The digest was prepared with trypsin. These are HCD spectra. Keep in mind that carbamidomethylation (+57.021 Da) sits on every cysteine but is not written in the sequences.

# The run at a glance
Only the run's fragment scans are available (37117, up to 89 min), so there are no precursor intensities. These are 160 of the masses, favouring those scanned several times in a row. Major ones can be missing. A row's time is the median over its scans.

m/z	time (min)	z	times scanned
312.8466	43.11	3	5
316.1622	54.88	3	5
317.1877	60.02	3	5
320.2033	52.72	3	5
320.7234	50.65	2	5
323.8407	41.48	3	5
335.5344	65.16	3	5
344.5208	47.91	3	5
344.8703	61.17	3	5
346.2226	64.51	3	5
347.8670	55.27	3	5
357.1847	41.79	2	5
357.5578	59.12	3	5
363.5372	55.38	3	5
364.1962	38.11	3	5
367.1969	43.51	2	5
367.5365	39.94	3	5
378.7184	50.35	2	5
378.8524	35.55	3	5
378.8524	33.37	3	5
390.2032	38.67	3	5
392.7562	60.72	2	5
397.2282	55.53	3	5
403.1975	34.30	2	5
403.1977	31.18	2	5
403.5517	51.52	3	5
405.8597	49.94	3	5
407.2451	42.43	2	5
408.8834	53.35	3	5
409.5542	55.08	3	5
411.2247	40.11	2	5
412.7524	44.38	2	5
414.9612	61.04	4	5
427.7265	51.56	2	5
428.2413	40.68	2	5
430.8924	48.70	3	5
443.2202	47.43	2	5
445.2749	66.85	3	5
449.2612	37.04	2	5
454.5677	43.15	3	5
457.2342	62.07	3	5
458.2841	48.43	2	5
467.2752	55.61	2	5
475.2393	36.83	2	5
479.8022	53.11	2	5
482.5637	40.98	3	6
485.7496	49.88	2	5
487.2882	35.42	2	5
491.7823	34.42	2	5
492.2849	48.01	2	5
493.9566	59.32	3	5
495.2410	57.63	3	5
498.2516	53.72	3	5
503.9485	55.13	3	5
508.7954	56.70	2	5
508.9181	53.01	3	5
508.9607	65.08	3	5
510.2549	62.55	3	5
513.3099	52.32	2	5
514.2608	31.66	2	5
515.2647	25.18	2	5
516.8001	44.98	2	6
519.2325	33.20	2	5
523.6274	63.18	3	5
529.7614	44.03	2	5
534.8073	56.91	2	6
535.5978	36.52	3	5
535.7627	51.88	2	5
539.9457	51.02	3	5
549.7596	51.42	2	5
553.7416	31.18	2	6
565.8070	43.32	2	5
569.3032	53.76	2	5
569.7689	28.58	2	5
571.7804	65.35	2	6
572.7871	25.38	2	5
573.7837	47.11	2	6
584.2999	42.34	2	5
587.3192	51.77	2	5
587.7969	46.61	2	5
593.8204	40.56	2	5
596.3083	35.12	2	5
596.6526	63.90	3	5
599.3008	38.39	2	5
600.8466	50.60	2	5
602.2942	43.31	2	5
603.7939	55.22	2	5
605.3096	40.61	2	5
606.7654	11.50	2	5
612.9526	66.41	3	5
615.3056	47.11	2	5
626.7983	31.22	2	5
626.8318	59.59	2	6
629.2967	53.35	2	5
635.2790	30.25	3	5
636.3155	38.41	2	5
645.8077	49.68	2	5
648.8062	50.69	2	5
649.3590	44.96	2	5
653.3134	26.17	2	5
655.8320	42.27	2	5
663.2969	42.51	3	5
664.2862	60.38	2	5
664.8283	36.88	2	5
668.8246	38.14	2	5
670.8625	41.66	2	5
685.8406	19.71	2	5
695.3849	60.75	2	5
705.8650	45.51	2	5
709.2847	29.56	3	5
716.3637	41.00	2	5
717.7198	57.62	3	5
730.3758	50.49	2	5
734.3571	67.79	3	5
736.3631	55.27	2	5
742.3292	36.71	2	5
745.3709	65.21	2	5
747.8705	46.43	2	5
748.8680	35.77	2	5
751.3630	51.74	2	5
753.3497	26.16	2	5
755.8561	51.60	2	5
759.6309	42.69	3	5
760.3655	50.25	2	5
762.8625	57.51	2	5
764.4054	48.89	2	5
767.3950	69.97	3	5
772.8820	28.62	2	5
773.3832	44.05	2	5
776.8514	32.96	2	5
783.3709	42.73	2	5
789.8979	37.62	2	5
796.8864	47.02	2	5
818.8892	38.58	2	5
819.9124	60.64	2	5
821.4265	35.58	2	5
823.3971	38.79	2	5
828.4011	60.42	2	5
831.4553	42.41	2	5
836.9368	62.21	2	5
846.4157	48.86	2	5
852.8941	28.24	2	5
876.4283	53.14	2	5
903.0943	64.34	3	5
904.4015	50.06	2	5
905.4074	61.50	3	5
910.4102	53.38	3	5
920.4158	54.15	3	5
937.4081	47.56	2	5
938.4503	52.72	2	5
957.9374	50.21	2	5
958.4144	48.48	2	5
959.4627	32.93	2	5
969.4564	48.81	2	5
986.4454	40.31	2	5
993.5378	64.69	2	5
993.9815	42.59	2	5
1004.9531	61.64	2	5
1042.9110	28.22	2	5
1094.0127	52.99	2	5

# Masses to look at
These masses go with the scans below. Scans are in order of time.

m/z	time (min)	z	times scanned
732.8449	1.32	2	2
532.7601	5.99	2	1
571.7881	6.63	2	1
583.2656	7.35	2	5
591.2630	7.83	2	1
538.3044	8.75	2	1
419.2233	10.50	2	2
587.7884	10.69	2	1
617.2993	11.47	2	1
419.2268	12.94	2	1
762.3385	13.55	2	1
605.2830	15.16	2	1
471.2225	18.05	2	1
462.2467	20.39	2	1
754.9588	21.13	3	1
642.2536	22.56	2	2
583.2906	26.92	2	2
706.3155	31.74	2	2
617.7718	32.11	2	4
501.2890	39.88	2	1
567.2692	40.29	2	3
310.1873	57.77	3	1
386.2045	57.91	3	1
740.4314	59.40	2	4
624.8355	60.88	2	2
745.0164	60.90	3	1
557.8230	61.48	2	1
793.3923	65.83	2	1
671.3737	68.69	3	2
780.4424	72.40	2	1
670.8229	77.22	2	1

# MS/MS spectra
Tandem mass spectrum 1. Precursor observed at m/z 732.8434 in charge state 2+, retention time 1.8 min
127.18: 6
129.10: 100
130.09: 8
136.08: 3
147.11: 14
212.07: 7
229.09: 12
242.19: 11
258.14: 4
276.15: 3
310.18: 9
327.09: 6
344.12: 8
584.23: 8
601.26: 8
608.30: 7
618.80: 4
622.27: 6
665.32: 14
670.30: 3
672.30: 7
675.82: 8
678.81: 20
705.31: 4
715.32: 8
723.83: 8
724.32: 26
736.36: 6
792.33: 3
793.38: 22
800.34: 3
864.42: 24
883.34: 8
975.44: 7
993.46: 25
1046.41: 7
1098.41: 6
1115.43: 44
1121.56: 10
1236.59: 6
Annotation: y(1) +K 147.11, y(2) +Y 310.18, y(5) +PSN 608.30, y(6) +G 665.32, y(7) +A 736.36, y(8) +G 793.38, y(9) +A 864.42, y(10) +E 993.46, y(11) +K 1121.56, y(12) +D 1236.59, y(12)(2+) 618.80, y(13)(2+) +N 675.82, b(2) +NN 229.09, b(3) +D 344.12, b(5) +KE 601.26, b(6) +A 672.30, b(8) +GA 800.34, y(1)-H2O 129.10, y(1)-NH3 130.09, y(10)-H2O 975.44, b(2)-NH3 212.07, b(3)-NH3 327.09, b(5)-NH3 584.23, precursor-H2O(2+) 723.83, precursor-NH3(2+) 724.32, internal KE 258.14, immonium Y 136.08
Likeliest peptide: NNDKEAGAGPSNYK, probability 99%

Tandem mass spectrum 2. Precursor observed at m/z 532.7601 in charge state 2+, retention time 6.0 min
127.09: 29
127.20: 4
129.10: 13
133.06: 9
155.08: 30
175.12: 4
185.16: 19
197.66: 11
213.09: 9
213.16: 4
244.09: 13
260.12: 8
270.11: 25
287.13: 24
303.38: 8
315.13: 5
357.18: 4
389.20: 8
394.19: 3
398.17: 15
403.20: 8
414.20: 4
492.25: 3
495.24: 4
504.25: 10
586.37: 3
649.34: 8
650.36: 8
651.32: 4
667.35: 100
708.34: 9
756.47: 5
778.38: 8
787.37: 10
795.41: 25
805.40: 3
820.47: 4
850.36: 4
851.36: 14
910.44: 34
Annotation: y(3) +PSG 260.12, y(4) +P 357.18, y(5) +G 414.20, y(7) +PR 667.35, y(8) +Q 795.41, y(9) +D 910.44, y(10)(2+) +P 504.25, b(2) +GP 155.08, b(3) +D 270.11, b(4) +Q 398.17, b(6) +PR 651.32, b(7) +G 708.34, b(8) +P 805.40, b(8)(2+) 403.20, b(10)(2+) +PS 495.24, y(7)-H2O 649.34, y(8)-NH3 778.38, y(8)-H2O(2+) 389.20, b(8)-H2O(2+) 394.19, a(2) 127.09, internal PD 213.09, internal DQ 244.09
Likeliest peptide: GPDQPRGPPSG, probability 99%

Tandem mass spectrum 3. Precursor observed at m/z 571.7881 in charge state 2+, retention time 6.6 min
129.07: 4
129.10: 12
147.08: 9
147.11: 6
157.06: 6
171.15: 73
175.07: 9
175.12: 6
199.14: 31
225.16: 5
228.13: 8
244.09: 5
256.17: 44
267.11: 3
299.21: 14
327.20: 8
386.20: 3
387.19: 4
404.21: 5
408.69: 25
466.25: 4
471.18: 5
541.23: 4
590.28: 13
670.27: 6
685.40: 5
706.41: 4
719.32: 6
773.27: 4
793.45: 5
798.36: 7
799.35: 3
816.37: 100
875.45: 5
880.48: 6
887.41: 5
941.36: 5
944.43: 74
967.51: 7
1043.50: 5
Annotation: y(1) +K 147.11, y(3) +QE 404.21, y(5) +GE 590.28, y(6) +E 719.32, y(7) +P 816.37, y(7)(2+) 408.69, y(8) +A 887.41, y(9) +G 944.43, y(10) +V 1043.50, b(2) +VV 199.14, b(3) +G 256.17, b(4) +A 327.20, y(1)-H2O 129.10, y(3)-H2O 386.20, y(3)-NH3 387.19, y(7)-H2O 798.36, y(7)-NH3 799.35, a(2) 171.15, a(4) 299.21, internal GA 129.07, internal VGA 228.13, internal PEGEQ 541.23, internal PEGEQE 670.27
Likeliest peptide: VVGAPEGEQEK, probability 99%

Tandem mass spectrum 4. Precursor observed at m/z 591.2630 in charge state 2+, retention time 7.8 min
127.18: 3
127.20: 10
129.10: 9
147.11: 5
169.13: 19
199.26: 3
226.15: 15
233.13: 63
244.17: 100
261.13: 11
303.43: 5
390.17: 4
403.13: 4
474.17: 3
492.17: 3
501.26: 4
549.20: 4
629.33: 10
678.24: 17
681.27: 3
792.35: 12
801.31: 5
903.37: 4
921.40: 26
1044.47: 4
Annotation: y(1) +K 147.11, y(2) +P 244.17, y(5) +AAD 501.26, y(7) +GA 629.33, y(8) +M[Dioxidation] 792.35, y(9) +E 921.40, b(2) +M[Oxidation]I 261.13, b(3) +E 390.17, b(6) +M[Dioxidation]GA 681.27, y(1)-H2O 129.10, y(2)-H2O 226.15, y(9)-H2O 903.37, a(2) 233.13
Likeliest peptide: M[Oxidation]IEM[Dioxidation]GAAADPK, probability 90%

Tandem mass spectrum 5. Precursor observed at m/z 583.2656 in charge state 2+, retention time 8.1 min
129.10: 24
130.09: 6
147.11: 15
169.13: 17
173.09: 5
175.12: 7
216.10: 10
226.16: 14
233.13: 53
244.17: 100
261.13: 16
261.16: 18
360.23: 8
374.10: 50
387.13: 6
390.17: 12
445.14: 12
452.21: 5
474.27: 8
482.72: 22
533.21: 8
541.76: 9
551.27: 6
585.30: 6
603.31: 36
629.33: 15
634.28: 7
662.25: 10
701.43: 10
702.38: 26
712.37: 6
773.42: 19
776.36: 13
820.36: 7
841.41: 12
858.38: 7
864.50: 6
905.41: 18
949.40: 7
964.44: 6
Compared with scan 4, the neutral mass is about 15.99 Da lighter. The peaks in common include scan 4's b(2), b(3), y(1), y(2) and y(7). Shifted by that mass: that scan's y(8) to 776.36, y(9) to 905.41.
Annotation: y(1) +K 147.11, y(2) +P 244.17, y(7) 629.33, y(8) +M[Oxidation] 776.36, y(9) +E 905.41, b(2) +M[Oxidation]I 261.13, b(3) +E 390.17, y(1)-H2O 129.10, y(1)-NH3 130.09, y(2)-H2O 226.16, y(9)-CH4SO 841.41, a(2) 233.13, precursor-CH4SO(2+) 551.27
Likeliest peptide: M[Oxidation]IEM[Oxidation]GAAADPK, probability 99%

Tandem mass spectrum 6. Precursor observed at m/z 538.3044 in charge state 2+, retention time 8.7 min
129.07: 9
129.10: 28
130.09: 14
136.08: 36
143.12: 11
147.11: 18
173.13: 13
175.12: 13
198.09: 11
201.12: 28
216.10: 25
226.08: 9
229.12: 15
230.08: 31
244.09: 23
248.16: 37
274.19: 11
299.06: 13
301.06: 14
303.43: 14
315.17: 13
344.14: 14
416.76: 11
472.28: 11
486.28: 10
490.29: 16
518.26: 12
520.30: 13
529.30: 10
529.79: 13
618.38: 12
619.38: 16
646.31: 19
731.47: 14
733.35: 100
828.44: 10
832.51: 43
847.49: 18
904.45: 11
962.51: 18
Annotation: y(1) +K 147.11, y(2) +T 248.16, y(4) +IE 490.29, y(5) +K 618.38, y(6) +L 731.47, y(7) +T 832.51, y(7)(2+) 416.76, b(2) +NE 244.09, b(7) 828.44, y(1)-H2O 129.10, y(1)-NH3 130.09, y(4)-H2O 472.28, b(2)-H2O 226.08, a(2) 216.10, precursor-H2O(2+) 529.30, precursor-NH3(2+) 529.79
Likeliest peptide: NETLKIETK, probability 99%

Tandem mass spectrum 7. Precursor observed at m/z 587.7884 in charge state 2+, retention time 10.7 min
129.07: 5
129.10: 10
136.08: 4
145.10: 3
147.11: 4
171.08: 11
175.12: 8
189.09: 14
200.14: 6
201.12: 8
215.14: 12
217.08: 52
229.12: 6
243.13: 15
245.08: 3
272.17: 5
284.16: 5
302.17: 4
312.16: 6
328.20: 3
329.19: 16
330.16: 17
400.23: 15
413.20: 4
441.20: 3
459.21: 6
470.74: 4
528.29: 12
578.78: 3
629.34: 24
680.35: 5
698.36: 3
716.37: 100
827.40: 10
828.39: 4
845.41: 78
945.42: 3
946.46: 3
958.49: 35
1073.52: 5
Annotation: y(1) +R 175.12, y(2) +P 272.17, y(3) +G 329.19, y(4) +A 400.23, y(5) +Q 528.29, y(6) +T 629.34, y(7) +S 716.37, y(8) +E 845.41, y(9) +L 958.49, y(10) +D 1073.52, b(2) +TD 217.08, b(3) +L 330.16, b(4) +E 459.21, y(7)-H2O 698.36, y(8)-H2O 827.40, y(9)-H2O(2+) 470.74, b(3)-H2O 312.16, b(4)-H2O 441.20, a(2) 189.09, a(3) 302.17, precursor-H2O(2+) 578.78, internal AG 129.07, internal DL-CO 201.12, internal LE-CO 215.14, internal DL 229.12, internal LE 243.13
Likeliest peptide: TDLESTQAGPR, probability 99%

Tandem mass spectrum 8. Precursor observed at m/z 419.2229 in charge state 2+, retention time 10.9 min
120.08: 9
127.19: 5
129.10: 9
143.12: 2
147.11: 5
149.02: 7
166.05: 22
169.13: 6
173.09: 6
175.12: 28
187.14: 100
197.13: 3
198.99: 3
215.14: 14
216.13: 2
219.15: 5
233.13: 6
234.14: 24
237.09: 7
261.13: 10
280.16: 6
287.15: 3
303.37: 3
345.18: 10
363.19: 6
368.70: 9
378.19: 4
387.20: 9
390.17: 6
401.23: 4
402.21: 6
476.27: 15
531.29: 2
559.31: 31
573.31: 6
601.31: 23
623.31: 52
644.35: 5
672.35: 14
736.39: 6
Annotation: y(1) +K 147.11, y(2) +S 234.14, y(3) +E 363.19, y(4) +I 476.27, y(5) +M[Oxidation] 623.31, y(6) +I 736.39, y(6)(2+) 368.70, b(2) +TI 215.14, y(1)-H2O 129.10, y(2)-H2O 216.13, y(3)-H2O 345.18, y(5)-CH4SO 559.31, b(2)-H2O 197.13, a(2) 187.14, internal IM[Oxidation]-CO 233.13, internal IM[Oxidation] 261.13, internal M[Oxidation]IE 390.17
Likeliest peptide: TIM[Oxidation]IESK, probability 98%

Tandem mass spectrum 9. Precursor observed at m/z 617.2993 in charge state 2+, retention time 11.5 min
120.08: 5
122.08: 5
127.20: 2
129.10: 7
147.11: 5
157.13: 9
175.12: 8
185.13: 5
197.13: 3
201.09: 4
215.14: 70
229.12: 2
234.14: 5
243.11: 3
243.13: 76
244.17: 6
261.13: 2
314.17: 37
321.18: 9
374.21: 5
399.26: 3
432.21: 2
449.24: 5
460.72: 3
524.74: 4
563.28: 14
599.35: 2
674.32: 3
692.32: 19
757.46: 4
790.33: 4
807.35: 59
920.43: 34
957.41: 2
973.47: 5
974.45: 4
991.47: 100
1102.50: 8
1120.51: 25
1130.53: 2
Annotation: y(1) +K 147.11, y(2) +S 234.14, y(3) +S 321.18, y(4) +Q 449.24, y(5) +N 563.28, y(6) +E 692.32, y(7) +D 807.35, y(8) +L 920.43, y(8)(2+) 460.72, y(9) +A 991.47, y(10) +E 1120.51, b(2) +IE 243.13, b(3) +A 314.17, y(1)-H2O 129.10, y(4)-NH3 432.21, y(9)-NH3 974.45, y(10)-H2O 1102.50, a(2) 215.14, internal AL-CO 157.13, internal AL 185.13, internal EA 201.09, internal LD 229.12, internal NQ 243.11
Likeliest peptide: IEALDENQSSK, probability 99%

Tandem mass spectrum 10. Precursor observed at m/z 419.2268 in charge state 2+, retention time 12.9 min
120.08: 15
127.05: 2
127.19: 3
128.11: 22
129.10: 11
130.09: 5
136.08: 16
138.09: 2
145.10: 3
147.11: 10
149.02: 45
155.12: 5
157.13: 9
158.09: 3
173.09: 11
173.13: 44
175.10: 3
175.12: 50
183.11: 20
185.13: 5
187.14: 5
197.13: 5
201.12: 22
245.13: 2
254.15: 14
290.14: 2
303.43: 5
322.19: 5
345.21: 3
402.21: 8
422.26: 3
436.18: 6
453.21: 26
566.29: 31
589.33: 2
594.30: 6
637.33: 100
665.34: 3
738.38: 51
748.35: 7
Annotation: y(1) +R 175.12, y(2) +D 290.14, y(3) +Y 453.21, y(4) +L 566.29, y(5) +A 637.33, y(6) +T 738.38, b(2) +VT 201.12, y(1)-NH3 158.09, y(3)-NH3 436.18, b(2)-H2O 183.11, b(3)-H2O 254.15, a(2) 173.13, internal TA-CO 145.10, internal AL-CO 157.13, internal TA 173.09, internal AL 185.13, immonium Y 136.08
Likeliest peptide: VTALYDR, probability 99%

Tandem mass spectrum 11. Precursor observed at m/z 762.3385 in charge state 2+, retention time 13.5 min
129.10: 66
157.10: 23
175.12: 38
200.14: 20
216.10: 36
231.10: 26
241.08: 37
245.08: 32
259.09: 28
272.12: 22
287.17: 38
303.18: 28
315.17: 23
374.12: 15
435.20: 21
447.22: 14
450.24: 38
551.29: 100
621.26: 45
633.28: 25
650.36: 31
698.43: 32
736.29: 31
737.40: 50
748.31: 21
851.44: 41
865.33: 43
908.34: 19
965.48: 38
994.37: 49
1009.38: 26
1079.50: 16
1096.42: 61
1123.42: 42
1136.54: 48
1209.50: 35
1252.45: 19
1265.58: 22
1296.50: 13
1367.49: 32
Annotation: y(1) +R 175.12, y(2) +Q 303.18, y(3) +F 450.24, y(4) +T 551.29, y(5) +V 650.36, y(6) +S 737.40, y(7) +N 851.44, y(8) +N 965.48, y(9) +N 1079.50, y(10) +G 1136.54, y(11) +E 1265.58, b(2) +EE 259.09, b(2)-H2O 241.08, a(2) 231.10
Likeliest peptide: EEEGNNNSVTFQR, probability 99%

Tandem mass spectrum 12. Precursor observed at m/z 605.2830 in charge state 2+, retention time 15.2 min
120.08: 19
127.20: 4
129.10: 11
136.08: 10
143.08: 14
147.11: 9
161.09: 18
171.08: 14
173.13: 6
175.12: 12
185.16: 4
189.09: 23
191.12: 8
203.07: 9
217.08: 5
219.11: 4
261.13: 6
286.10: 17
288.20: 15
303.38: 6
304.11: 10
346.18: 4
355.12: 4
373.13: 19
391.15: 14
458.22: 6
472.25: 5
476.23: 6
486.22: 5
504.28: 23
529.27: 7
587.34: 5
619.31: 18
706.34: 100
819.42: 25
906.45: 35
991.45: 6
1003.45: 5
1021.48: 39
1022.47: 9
Annotation: y(1) +R 175.12, y(2) +I 288.20, y(4) +SE 504.28, y(5) +D 619.31, y(6) +S 706.34, y(7) +I 819.42, y(8) +S 906.45, y(9) +D 1021.48, b(2) +ST 189.09, b(3) +D 304.11, b(4) +S 391.15, b(2)-H2O 171.08, b(3)-H2O 286.10, b(4)-H2O 373.13, b(5)-H2O 486.22, a(2) 161.09, internal DS 203.07, internal TD 217.08
Likeliest peptide: STDSISDSEIR, probability 99%

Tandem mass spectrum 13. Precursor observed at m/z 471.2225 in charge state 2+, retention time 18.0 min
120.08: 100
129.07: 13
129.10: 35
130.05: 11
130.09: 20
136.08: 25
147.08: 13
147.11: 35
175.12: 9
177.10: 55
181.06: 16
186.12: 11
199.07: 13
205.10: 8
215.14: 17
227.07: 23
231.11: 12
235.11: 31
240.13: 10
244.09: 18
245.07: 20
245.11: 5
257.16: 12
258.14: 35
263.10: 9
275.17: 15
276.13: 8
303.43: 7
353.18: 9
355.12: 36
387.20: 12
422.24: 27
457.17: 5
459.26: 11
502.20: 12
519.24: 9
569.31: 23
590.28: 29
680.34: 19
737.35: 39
Annotation: y(1) +K 147.11, y(2) +Q 275.17, y(3) +F 422.24, y(4) +F 569.31, b(2) +ED 245.07, y(1)-H2O 129.10, y(1)-NH3 130.09, y(2)-H2O 257.16, y(2)-NH3 258.14, y(5)-NH3 680.34, b(2)-H2O 227.07, b(3)-H2O 355.12, internal DQ 244.09, immonium F 120.08
Likeliest peptide: EDQFFQK, probability 99%

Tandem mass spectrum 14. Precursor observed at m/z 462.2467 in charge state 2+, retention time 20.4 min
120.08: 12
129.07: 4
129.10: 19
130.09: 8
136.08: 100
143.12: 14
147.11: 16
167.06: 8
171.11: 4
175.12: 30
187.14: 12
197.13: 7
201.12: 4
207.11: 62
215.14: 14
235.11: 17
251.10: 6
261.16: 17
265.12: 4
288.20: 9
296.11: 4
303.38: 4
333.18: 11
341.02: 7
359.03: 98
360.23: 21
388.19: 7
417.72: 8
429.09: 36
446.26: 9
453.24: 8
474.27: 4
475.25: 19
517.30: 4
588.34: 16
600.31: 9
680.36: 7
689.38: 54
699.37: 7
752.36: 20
Annotation: y(1) +K 147.11, y(3) +GG 261.16, y(4) +V 360.23, y(5) +D 475.25, y(6) +L 588.34, y(7) +T 689.38, b(2) +AY 235.11, y(1)-H2O 129.10, y(1)-NH3 130.09, y(8)-H2O(2+) 417.72, a(2) 207.11, precursor-H2O(2+) 453.24, internal TL-CO 187.14, internal TL-H2O 197.13, internal TL 215.14, internal YT 265.12, immonium Y 136.08
Likeliest peptide: AYTLDVGGK, probability 98%

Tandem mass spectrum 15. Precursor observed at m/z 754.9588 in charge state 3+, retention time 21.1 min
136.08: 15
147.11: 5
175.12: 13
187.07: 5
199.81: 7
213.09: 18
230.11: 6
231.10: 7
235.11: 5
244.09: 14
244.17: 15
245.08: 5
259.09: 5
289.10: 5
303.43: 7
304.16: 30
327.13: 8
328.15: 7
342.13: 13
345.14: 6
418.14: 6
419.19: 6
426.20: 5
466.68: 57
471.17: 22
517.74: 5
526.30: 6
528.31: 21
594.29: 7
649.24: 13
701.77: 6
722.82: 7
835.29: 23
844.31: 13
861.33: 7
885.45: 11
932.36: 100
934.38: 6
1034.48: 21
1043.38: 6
Annotation: y(1) +R 175.12, y(2) +E 304.16, y(3) +D 419.19, y(5) +DD 649.24, y(8) +PGE 932.36, y(8)(2+) 466.68, y(12)(2+) 701.77, b(2) +ET 231.10, b(3) +N 345.14, y(9)-H2O 1043.38, b(2)-H2O 213.09, b(3)-H2O 327.13, b(4)-H2O 426.20, b(7)-NH3 844.31, internal GE 187.07, internal DE 245.08, internal EE 259.09, internal CQ 289.10, internal EPD 342.13, internal CQE 418.14, internal EPDE 471.17
Likeliest peptide: ETNVCQEPDEEPGEDDDER, probability 99%

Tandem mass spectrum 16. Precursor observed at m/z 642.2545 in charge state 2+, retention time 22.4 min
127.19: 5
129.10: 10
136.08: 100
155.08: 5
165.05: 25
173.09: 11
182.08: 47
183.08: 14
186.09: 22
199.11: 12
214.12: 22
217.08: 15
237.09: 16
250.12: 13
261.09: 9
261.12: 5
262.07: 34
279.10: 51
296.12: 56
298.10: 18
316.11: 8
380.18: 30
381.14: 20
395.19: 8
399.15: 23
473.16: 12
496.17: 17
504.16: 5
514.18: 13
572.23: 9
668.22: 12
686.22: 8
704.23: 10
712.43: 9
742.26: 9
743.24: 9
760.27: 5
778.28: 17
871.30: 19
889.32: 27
Annotation: y(1) +Y 182.08, y(2) +N 296.12, y(3) +V 395.19, b(3) +EAD 316.11, b(7) 704.23, y(2)-NH3 279.10, b(2)-H2O 183.08, b(3)-H2O 298.10, b(4)-H2O 399.15, b(5)-H2O 514.18, b(7)-H2O 686.22, b(9)-H2O 871.30, a(2) 173.09, internal GQ 186.09, internal VN 214.12, internal DT 217.08, immonium Y 136.08
Likeliest peptide: EADTDGDGQVNY, probability 90%

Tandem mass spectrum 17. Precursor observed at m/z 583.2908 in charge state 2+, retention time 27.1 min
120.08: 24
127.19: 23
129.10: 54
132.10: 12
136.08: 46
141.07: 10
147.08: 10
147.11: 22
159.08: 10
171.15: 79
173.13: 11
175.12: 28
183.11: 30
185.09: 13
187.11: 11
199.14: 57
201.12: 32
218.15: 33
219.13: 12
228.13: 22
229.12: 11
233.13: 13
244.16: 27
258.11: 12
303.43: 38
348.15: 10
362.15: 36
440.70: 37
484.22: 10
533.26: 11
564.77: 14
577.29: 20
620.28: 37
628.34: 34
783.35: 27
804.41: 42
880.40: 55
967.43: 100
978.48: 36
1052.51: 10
Annotation: y(1) +K 147.11, y(2) +A 218.15, y(5) +AED 533.26, y(6) +S 620.28, y(7) +Y 783.35, y(8) +P 880.40, y(8)(2+) 440.70, y(9) +S 967.43, y(9)(2+) 484.22, b(2) +VV 199.14, y(1)-H2O 129.10, y(2)-NH3 201.12, a(2) 171.15, internal SA-H2O 141.07, internal SA 159.08, internal SP 185.09, internal VS 187.11, internal SPY 348.15, immonium Y 136.08
Likeliest peptide: VVSPYSAEDAK, probability 99%

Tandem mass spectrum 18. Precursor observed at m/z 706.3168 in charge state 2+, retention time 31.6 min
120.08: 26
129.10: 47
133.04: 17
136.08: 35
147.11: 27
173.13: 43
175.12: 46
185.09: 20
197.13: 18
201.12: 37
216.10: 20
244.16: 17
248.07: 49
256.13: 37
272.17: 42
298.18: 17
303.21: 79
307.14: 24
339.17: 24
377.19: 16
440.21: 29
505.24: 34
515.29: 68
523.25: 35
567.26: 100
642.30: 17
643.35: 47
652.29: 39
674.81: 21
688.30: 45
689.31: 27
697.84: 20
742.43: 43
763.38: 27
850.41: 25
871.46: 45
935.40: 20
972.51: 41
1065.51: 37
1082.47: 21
Annotation: y(1) +R 175.12, y(8) 935.40, y(9) +F 1082.47, b(2) +TV 201.12, a(2) 173.13, immonium F 120.08, immonium C(cam) 133.04
Likeliest peptide: TVEFSADACQQR, probability 90%

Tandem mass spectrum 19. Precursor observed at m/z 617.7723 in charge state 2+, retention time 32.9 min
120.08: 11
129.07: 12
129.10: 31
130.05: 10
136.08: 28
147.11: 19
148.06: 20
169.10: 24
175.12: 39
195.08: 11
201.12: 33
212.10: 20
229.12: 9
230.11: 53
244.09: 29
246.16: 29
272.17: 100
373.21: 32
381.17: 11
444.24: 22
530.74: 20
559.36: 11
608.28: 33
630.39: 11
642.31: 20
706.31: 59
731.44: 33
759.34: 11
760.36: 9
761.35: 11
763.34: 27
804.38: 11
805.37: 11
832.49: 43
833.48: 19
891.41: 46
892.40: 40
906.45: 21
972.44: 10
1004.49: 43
Annotation: none
Likeliest peptide: no peptide assigned

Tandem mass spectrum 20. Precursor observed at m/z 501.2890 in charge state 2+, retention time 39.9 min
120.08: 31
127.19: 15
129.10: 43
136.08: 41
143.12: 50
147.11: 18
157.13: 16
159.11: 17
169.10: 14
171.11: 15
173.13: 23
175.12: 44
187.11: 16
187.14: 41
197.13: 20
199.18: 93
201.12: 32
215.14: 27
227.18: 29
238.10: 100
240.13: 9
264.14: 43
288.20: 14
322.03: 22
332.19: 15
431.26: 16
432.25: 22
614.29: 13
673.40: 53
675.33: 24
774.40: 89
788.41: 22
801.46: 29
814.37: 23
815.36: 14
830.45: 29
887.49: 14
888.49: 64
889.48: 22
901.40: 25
Annotation: y(1) +K 147.11, y(3) +QG 332.19, y(4) +V 431.26, y(6) +ED 675.33, y(7) +V 774.40, b(2) +LI 227.18, y(1)-H2O 129.10, y(2)-NH3 187.11, a(2) 199.18
Likeliest peptide: LIVEDVQGK isolated at M+1, probability 99%

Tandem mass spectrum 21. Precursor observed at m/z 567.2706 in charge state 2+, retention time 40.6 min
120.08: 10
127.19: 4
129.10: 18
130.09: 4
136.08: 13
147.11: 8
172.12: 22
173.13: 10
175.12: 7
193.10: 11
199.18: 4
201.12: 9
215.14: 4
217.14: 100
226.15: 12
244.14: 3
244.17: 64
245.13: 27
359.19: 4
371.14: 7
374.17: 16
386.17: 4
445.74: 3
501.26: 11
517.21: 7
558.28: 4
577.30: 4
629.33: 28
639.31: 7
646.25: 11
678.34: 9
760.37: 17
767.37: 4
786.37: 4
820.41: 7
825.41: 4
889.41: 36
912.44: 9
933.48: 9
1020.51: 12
Relative to scan 5, the neutral mass is about 31.99 Da lighter. Recurring here: that scan's y(1), y(2) and y(7).
Annotation: y(1) +K 147.11, y(2) +P 244.17, y(3) +D 359.19, y(5) +AA 501.26, y(7) +GA 629.33, y(8) +M 760.37, y(9) +E 889.41, b(2) +MI 245.13, b(3) +E 374.17, y(1)-H2O 129.10, y(1)-NH3 130.09, y(2)-H2O 226.15, a(2) 217.14
Likeliest peptide: MIEMGAAADPK, probability 99%

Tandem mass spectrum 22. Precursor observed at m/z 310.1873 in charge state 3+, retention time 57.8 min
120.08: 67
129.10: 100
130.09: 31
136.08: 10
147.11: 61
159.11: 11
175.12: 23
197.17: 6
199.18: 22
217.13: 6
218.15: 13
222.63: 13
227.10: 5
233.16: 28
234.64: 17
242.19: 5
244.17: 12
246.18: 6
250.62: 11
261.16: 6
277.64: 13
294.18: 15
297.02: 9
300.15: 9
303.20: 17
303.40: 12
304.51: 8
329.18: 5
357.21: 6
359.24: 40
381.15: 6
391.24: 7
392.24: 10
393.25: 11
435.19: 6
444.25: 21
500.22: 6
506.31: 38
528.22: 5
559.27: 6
Annotation: y(1) +K 147.11, y(2) +A 218.15, y(4) +PE 444.25, y(4)(2+) 222.63, y(5) +D 559.27, b(2) +KI 242.19, y(1)-H2O 129.10, y(1)-NH3 130.09, y(3)-H2O 329.18, b(4)-NH3(2+) 234.64, precursor-NH3(3+) 304.51, internal IKD 357.21
Likeliest peptide: KIKDPEAK, probability 99%

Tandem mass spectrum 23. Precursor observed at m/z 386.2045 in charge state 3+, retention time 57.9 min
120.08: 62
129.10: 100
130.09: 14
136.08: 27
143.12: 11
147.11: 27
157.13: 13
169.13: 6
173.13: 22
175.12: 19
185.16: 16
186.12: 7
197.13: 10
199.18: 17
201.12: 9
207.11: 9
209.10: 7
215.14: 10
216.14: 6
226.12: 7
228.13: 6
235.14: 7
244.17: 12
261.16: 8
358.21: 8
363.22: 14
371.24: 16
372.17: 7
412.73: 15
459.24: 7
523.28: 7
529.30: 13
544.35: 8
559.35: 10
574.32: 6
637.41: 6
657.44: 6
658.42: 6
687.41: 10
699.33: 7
Annotation: y(1) +K 147.11, y(3) +GG 261.16, y(4) +P 358.21, y(1)-H2O 129.10, y(1)-NH3 130.09, y(2)-H2O 186.12, a(2) 207.11, internal APG 226.12, immonium F 120.08
Likeliest peptide: FSIGNAHAPGGK isolated at M+1, probability 65%

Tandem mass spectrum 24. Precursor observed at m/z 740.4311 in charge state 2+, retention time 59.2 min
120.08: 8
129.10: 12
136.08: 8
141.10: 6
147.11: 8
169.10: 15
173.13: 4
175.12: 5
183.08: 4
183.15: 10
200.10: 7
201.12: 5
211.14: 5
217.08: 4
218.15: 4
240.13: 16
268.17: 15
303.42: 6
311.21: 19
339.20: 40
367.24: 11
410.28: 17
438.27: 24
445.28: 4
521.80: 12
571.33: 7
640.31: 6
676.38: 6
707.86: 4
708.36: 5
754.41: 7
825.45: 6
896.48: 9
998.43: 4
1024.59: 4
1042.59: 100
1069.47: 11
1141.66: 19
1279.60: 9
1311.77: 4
Annotation: y(1) +K 147.11, y(2) +A 218.15, y(5) +GVA 445.28, y(11) 1042.59, y(11)(2+) 521.80, y(12) +V 1141.66, y(12)(2+) 571.33, y(14) +AV 1311.77, b(2) +AP 169.10, b(3) +A 240.13, b(4) +V 339.20, b(5) +V 438.27, y(1)-H2O 129.10, y(2)-NH3 201.12, y(11)-H2O 1024.59, a(2) 141.10, a(4) 311.21, a(5) 410.28, internal PAV 268.17, internal PAVV 367.24
Likeliest peptide: APAVVPSGDKIGVAAK, probability 90%

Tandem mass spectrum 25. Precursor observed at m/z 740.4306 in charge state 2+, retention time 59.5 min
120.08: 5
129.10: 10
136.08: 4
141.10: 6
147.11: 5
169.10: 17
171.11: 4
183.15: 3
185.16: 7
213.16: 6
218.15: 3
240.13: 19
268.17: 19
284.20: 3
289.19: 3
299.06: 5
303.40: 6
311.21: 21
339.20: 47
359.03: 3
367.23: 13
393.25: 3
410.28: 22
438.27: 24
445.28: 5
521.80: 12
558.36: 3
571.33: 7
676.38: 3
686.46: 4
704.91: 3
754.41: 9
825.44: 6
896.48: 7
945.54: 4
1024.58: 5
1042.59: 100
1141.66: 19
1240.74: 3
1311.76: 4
Same precursor as scan 24 and at about the same time. Recurring here: scan 24's y(1), y(2), y(5), y(11), y(11)(2+), y(12), y(12)(2+) and y(14).
Annotation: y(1) +K 147.11, y(2) +A 218.15, y(3) +A 289.19, y(5) +GV 445.28, y(6) +I 558.36, y(7) +K 686.46, y(10) +SGD 945.54, y(11) +P 1042.59, y(11)(2+) 521.80, y(12) +V 1141.66, y(12)(2+) 571.33, y(13) +V 1240.74, y(14) +A 1311.76, y(15)(2+) +P 704.91, b(2) +AP 169.10, b(3) +A 240.13, b(4) +V 339.20, b(5) +V 438.27, y(1)-H2O 129.10, y(11)-H2O 1024.58, a(2) 141.10, a(4) 311.21, a(5) 410.28, internal AV 171.11, internal PAV 268.17, internal PAVV 367.23
Likeliest peptide: APAVVPSGDKIGVAAK, probability 99%

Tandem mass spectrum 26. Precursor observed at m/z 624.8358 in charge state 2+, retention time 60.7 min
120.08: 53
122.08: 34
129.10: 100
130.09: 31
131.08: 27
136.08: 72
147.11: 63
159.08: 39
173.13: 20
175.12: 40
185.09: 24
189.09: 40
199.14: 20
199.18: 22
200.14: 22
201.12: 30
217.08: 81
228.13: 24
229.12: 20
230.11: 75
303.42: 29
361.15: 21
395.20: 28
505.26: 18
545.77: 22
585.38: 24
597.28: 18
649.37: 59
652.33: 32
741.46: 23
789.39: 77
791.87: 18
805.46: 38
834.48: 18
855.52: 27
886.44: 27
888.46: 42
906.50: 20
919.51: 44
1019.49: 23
Annotation: y(1) +R 175.12, y(5) 649.37, y(7) +GV 805.46, y(8) +N 919.51, b(2) +SE 217.08, y(5)-CH4SO 585.38, y(7)-CH4SO 741.46, a(2) 189.09
Likeliest peptide: SELNGVIM[Oxidation]TLR, probability 99%

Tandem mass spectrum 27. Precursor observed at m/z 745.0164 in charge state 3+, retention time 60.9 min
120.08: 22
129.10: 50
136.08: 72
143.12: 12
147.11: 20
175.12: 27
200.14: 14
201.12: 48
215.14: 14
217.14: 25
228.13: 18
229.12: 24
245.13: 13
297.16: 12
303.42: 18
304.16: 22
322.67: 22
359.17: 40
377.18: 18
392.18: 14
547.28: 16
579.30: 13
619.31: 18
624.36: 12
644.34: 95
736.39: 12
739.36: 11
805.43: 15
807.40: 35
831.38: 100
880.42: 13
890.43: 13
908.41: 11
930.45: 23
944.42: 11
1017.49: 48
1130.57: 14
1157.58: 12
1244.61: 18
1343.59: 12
Annotation: y(1) +R 175.12, y(3) +SD 377.18, y(5) +GI 547.28, y(6) +P 644.34, y(6)(2+) 322.67, y(7) +Y 807.40, y(13) 1343.59, b(2) +DL 229.12, b(3) +Y 392.18, b(10)-NH3 1017.49, a(2) 201.12, immonium Y 136.08
Likeliest peptide: DLYANTVLSGGSTM[Oxidation]YPGISDR, probability 90%
Likely also present: MINLSVPDTVDER (2+), giving b(2) 245.13, y(2) 304.16, b(3) 359.17, y(5) 619.31, y(7) 831.38, y(8) 930.45, y(10) 1130.57, y(11) 1244.61

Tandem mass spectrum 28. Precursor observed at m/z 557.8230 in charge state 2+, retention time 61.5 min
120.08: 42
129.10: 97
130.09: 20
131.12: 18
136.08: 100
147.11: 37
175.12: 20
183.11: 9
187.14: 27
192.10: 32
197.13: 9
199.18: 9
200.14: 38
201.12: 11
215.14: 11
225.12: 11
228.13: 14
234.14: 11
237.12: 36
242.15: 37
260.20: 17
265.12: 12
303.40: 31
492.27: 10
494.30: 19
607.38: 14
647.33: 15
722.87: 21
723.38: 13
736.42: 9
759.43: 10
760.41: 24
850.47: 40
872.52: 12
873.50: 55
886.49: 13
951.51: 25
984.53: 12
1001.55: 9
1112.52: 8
Annotation: y(1) +K 147.11, y(2) +L 260.20, y(5) +EEE 647.33, y(6) +L 760.41, y(7) +I 873.50, y(8) +Q 1001.55, b(2) +IQ 242.15, y(1)-H2O 129.10, y(1)-NH3 130.09, y(8)-NH3 984.53, y(8)-H2O(2+) 492.27, b(2)-NH3 225.12, b(8)-NH3 951.51
Likeliest peptide: IQILEEELK, probability 99%

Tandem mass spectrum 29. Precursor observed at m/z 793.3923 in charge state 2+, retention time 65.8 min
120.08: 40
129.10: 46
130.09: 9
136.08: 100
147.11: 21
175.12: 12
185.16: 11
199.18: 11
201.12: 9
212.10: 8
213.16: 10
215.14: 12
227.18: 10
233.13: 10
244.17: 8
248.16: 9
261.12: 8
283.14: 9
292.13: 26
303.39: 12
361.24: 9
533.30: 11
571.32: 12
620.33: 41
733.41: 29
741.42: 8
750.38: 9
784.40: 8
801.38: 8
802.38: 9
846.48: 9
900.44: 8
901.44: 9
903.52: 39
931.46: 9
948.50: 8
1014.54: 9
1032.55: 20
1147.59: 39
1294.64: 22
Annotation: y(1) +K 147.11, y(2) +T 248.16, y(3) +L 361.24, y(5) +GD 533.30, y(6) +S 620.33, y(7) +I 733.41, y(8) +L 846.48, y(9) +G 903.52, y(10) +E 1032.55, y(11) +D 1147.59, y(12) +F 1294.64, b(3) +AGY 292.13, y(1)-H2O 129.10, y(1)-NH3 130.09, y(10)-H2O 1014.54, precursor-H2O(2+) 784.40, internal LI-CO 199.18, internal IS 201.12, internal LT 215.14, internal LI 227.18, immonium F 120.08, immonium Y 136.08
Likeliest peptide: AGYFDEGLISGDLTK, probability 99%

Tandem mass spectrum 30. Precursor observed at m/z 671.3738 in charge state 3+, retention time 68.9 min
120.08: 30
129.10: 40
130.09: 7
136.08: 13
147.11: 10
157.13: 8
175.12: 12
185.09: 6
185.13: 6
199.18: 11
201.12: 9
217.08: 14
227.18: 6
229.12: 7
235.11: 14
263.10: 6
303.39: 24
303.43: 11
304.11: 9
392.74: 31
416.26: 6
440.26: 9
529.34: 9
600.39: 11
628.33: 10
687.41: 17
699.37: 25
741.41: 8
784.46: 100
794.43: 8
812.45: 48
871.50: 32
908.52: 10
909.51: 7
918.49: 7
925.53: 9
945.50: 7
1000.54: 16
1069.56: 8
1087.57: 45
Annotation: y(1) +R 175.12, y(3) +QL 416.26, y(4) +L 529.34, y(6) +SA 687.41, y(7) +P 784.46, y(7)(2+) 392.74, y(8) +S 871.50, y(9) +E 1000.54, y(10) +S 1087.57, b(2) +AL 185.13, b(7) 699.37, b(8) +I 812.45, b(9) +I 925.53, y(10)-H2O 1069.56, b(8)-H2O 794.43, a(2) 157.13, internal SP 185.09, internal II-CO 199.18, internal IS 201.12, internal SE 217.08, internal II 227.18, internal DI 229.12, internal SES 304.11
Likeliest peptide: ALKEAADIISESPSALQLR, probability 99%

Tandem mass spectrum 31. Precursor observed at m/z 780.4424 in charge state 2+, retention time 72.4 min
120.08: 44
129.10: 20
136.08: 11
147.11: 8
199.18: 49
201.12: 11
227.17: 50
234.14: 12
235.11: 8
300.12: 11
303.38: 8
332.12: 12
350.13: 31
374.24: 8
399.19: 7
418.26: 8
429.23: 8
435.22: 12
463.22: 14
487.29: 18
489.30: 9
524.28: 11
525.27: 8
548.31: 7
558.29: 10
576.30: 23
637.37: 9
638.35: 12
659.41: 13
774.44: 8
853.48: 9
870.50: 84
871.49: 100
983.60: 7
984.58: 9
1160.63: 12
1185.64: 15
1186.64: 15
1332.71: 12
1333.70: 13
Annotation: y(1) +K 147.11, y(2) +S 234.14, y(4) +AI 418.26, y(5) +A 489.30, y(7) +GL 659.41, y(8) +N[Deamidated] 774.44, y(9) +P 871.49, y(10) +I 984.58, y(12) +SD 1186.64, y(13) +F 1333.70, b(2) +LL 227.17, b(3) +F 374.24, b(5) +SD 576.30, y(1)-H2O 129.10, y(9)-H2O 853.48, b(5)-H2O 558.29, a(2) 199.18, a(5) 548.31, internal IS 201.12, internal FS 235.11, internal FSD-H2O 332.12, internal FSD 350.13, internal PN[Deamidated]GLAA 525.27, immonium F 120.08
Likeliest peptide: LLFSDIPN[Deamidated]GLAAISK, probability 98%

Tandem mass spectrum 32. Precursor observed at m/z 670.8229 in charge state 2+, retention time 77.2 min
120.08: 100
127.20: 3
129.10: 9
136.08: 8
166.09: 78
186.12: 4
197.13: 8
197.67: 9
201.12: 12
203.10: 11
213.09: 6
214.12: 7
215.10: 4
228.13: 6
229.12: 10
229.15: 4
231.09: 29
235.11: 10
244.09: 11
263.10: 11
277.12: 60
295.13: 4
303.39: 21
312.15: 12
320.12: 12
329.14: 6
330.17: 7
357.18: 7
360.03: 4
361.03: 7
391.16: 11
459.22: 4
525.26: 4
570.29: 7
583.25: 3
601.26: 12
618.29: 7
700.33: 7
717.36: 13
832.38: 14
Annotation: y(1) +F 166.09, y(2) +E 295.13, b(2) +FD 263.10, b(3) +G 320.12, b(4) +A 391.16, b(6) +LN 618.29, b(7) +V 717.36, b(8) +D 832.38, y(2)-H2O 277.12, b(6)-NH3 601.26, b(7)-NH3 700.33, a(2) 235.11, internal NV-CO 186.12, internal DL-CO 201.12, internal NV 214.12, internal VD 215.10, internal LN 228.13, internal DL 229.12, internal DGA 244.09, internal NVD 329.14, internal DGAL 357.18, immonium F 120.08
Likeliest peptide: FDGALNVDLTEF, probability 50% or FDGALNVDITEF, probability 50%

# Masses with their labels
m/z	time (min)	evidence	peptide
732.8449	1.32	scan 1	NNDKEAGAGPSNYK
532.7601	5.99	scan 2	GPDQPRGPPSG
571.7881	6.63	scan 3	VVGAPEGEQEK
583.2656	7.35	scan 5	M[Oxidation]IEM[Oxidation]GAAADPK
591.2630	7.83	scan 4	M[Oxidation]IEM[Dioxidation]GAAADPK
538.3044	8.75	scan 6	NETLKIETK
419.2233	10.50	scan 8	TIM[Oxidation]IESK
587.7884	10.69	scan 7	TDLESTQAGPR
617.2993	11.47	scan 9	IEALDENQSSK
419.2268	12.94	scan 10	VTALYDR
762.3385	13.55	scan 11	EEEGNNNSVTFQR
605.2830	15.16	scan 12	STDSISDSEIR
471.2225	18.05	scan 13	EDQFFQK
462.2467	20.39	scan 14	AYTLDVGGK
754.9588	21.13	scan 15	ETNVCQEPDEEPGEDDDER
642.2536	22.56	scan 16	EADTDGDGQVNY
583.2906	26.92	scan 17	VVSPYSAEDAK
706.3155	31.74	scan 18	TVEFSADACQQR
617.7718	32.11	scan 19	unknown
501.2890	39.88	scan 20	LIVEDVQGK isolated at M+1
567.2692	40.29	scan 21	MIEMGAAADPK
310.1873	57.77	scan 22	KIKDPEAK
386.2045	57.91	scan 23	FSIGNAHAPGGK isolated at M+1 (uncertain)
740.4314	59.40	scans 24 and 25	APAVVPSGDKIGVAAK
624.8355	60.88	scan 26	SELNGVIM[Oxidation]TLR
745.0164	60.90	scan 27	DLYANTVLSGGSTM[Oxidation]YPGISDR
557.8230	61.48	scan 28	IQILEEELK
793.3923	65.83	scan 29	AGYFDEGLISGDLTK
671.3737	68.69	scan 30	ALKEAADIISESPSALQLR
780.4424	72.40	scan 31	LLFSDIPN[Deamidated]GLAAISK
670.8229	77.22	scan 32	FDGALNVDLTEF (I or L uncertain)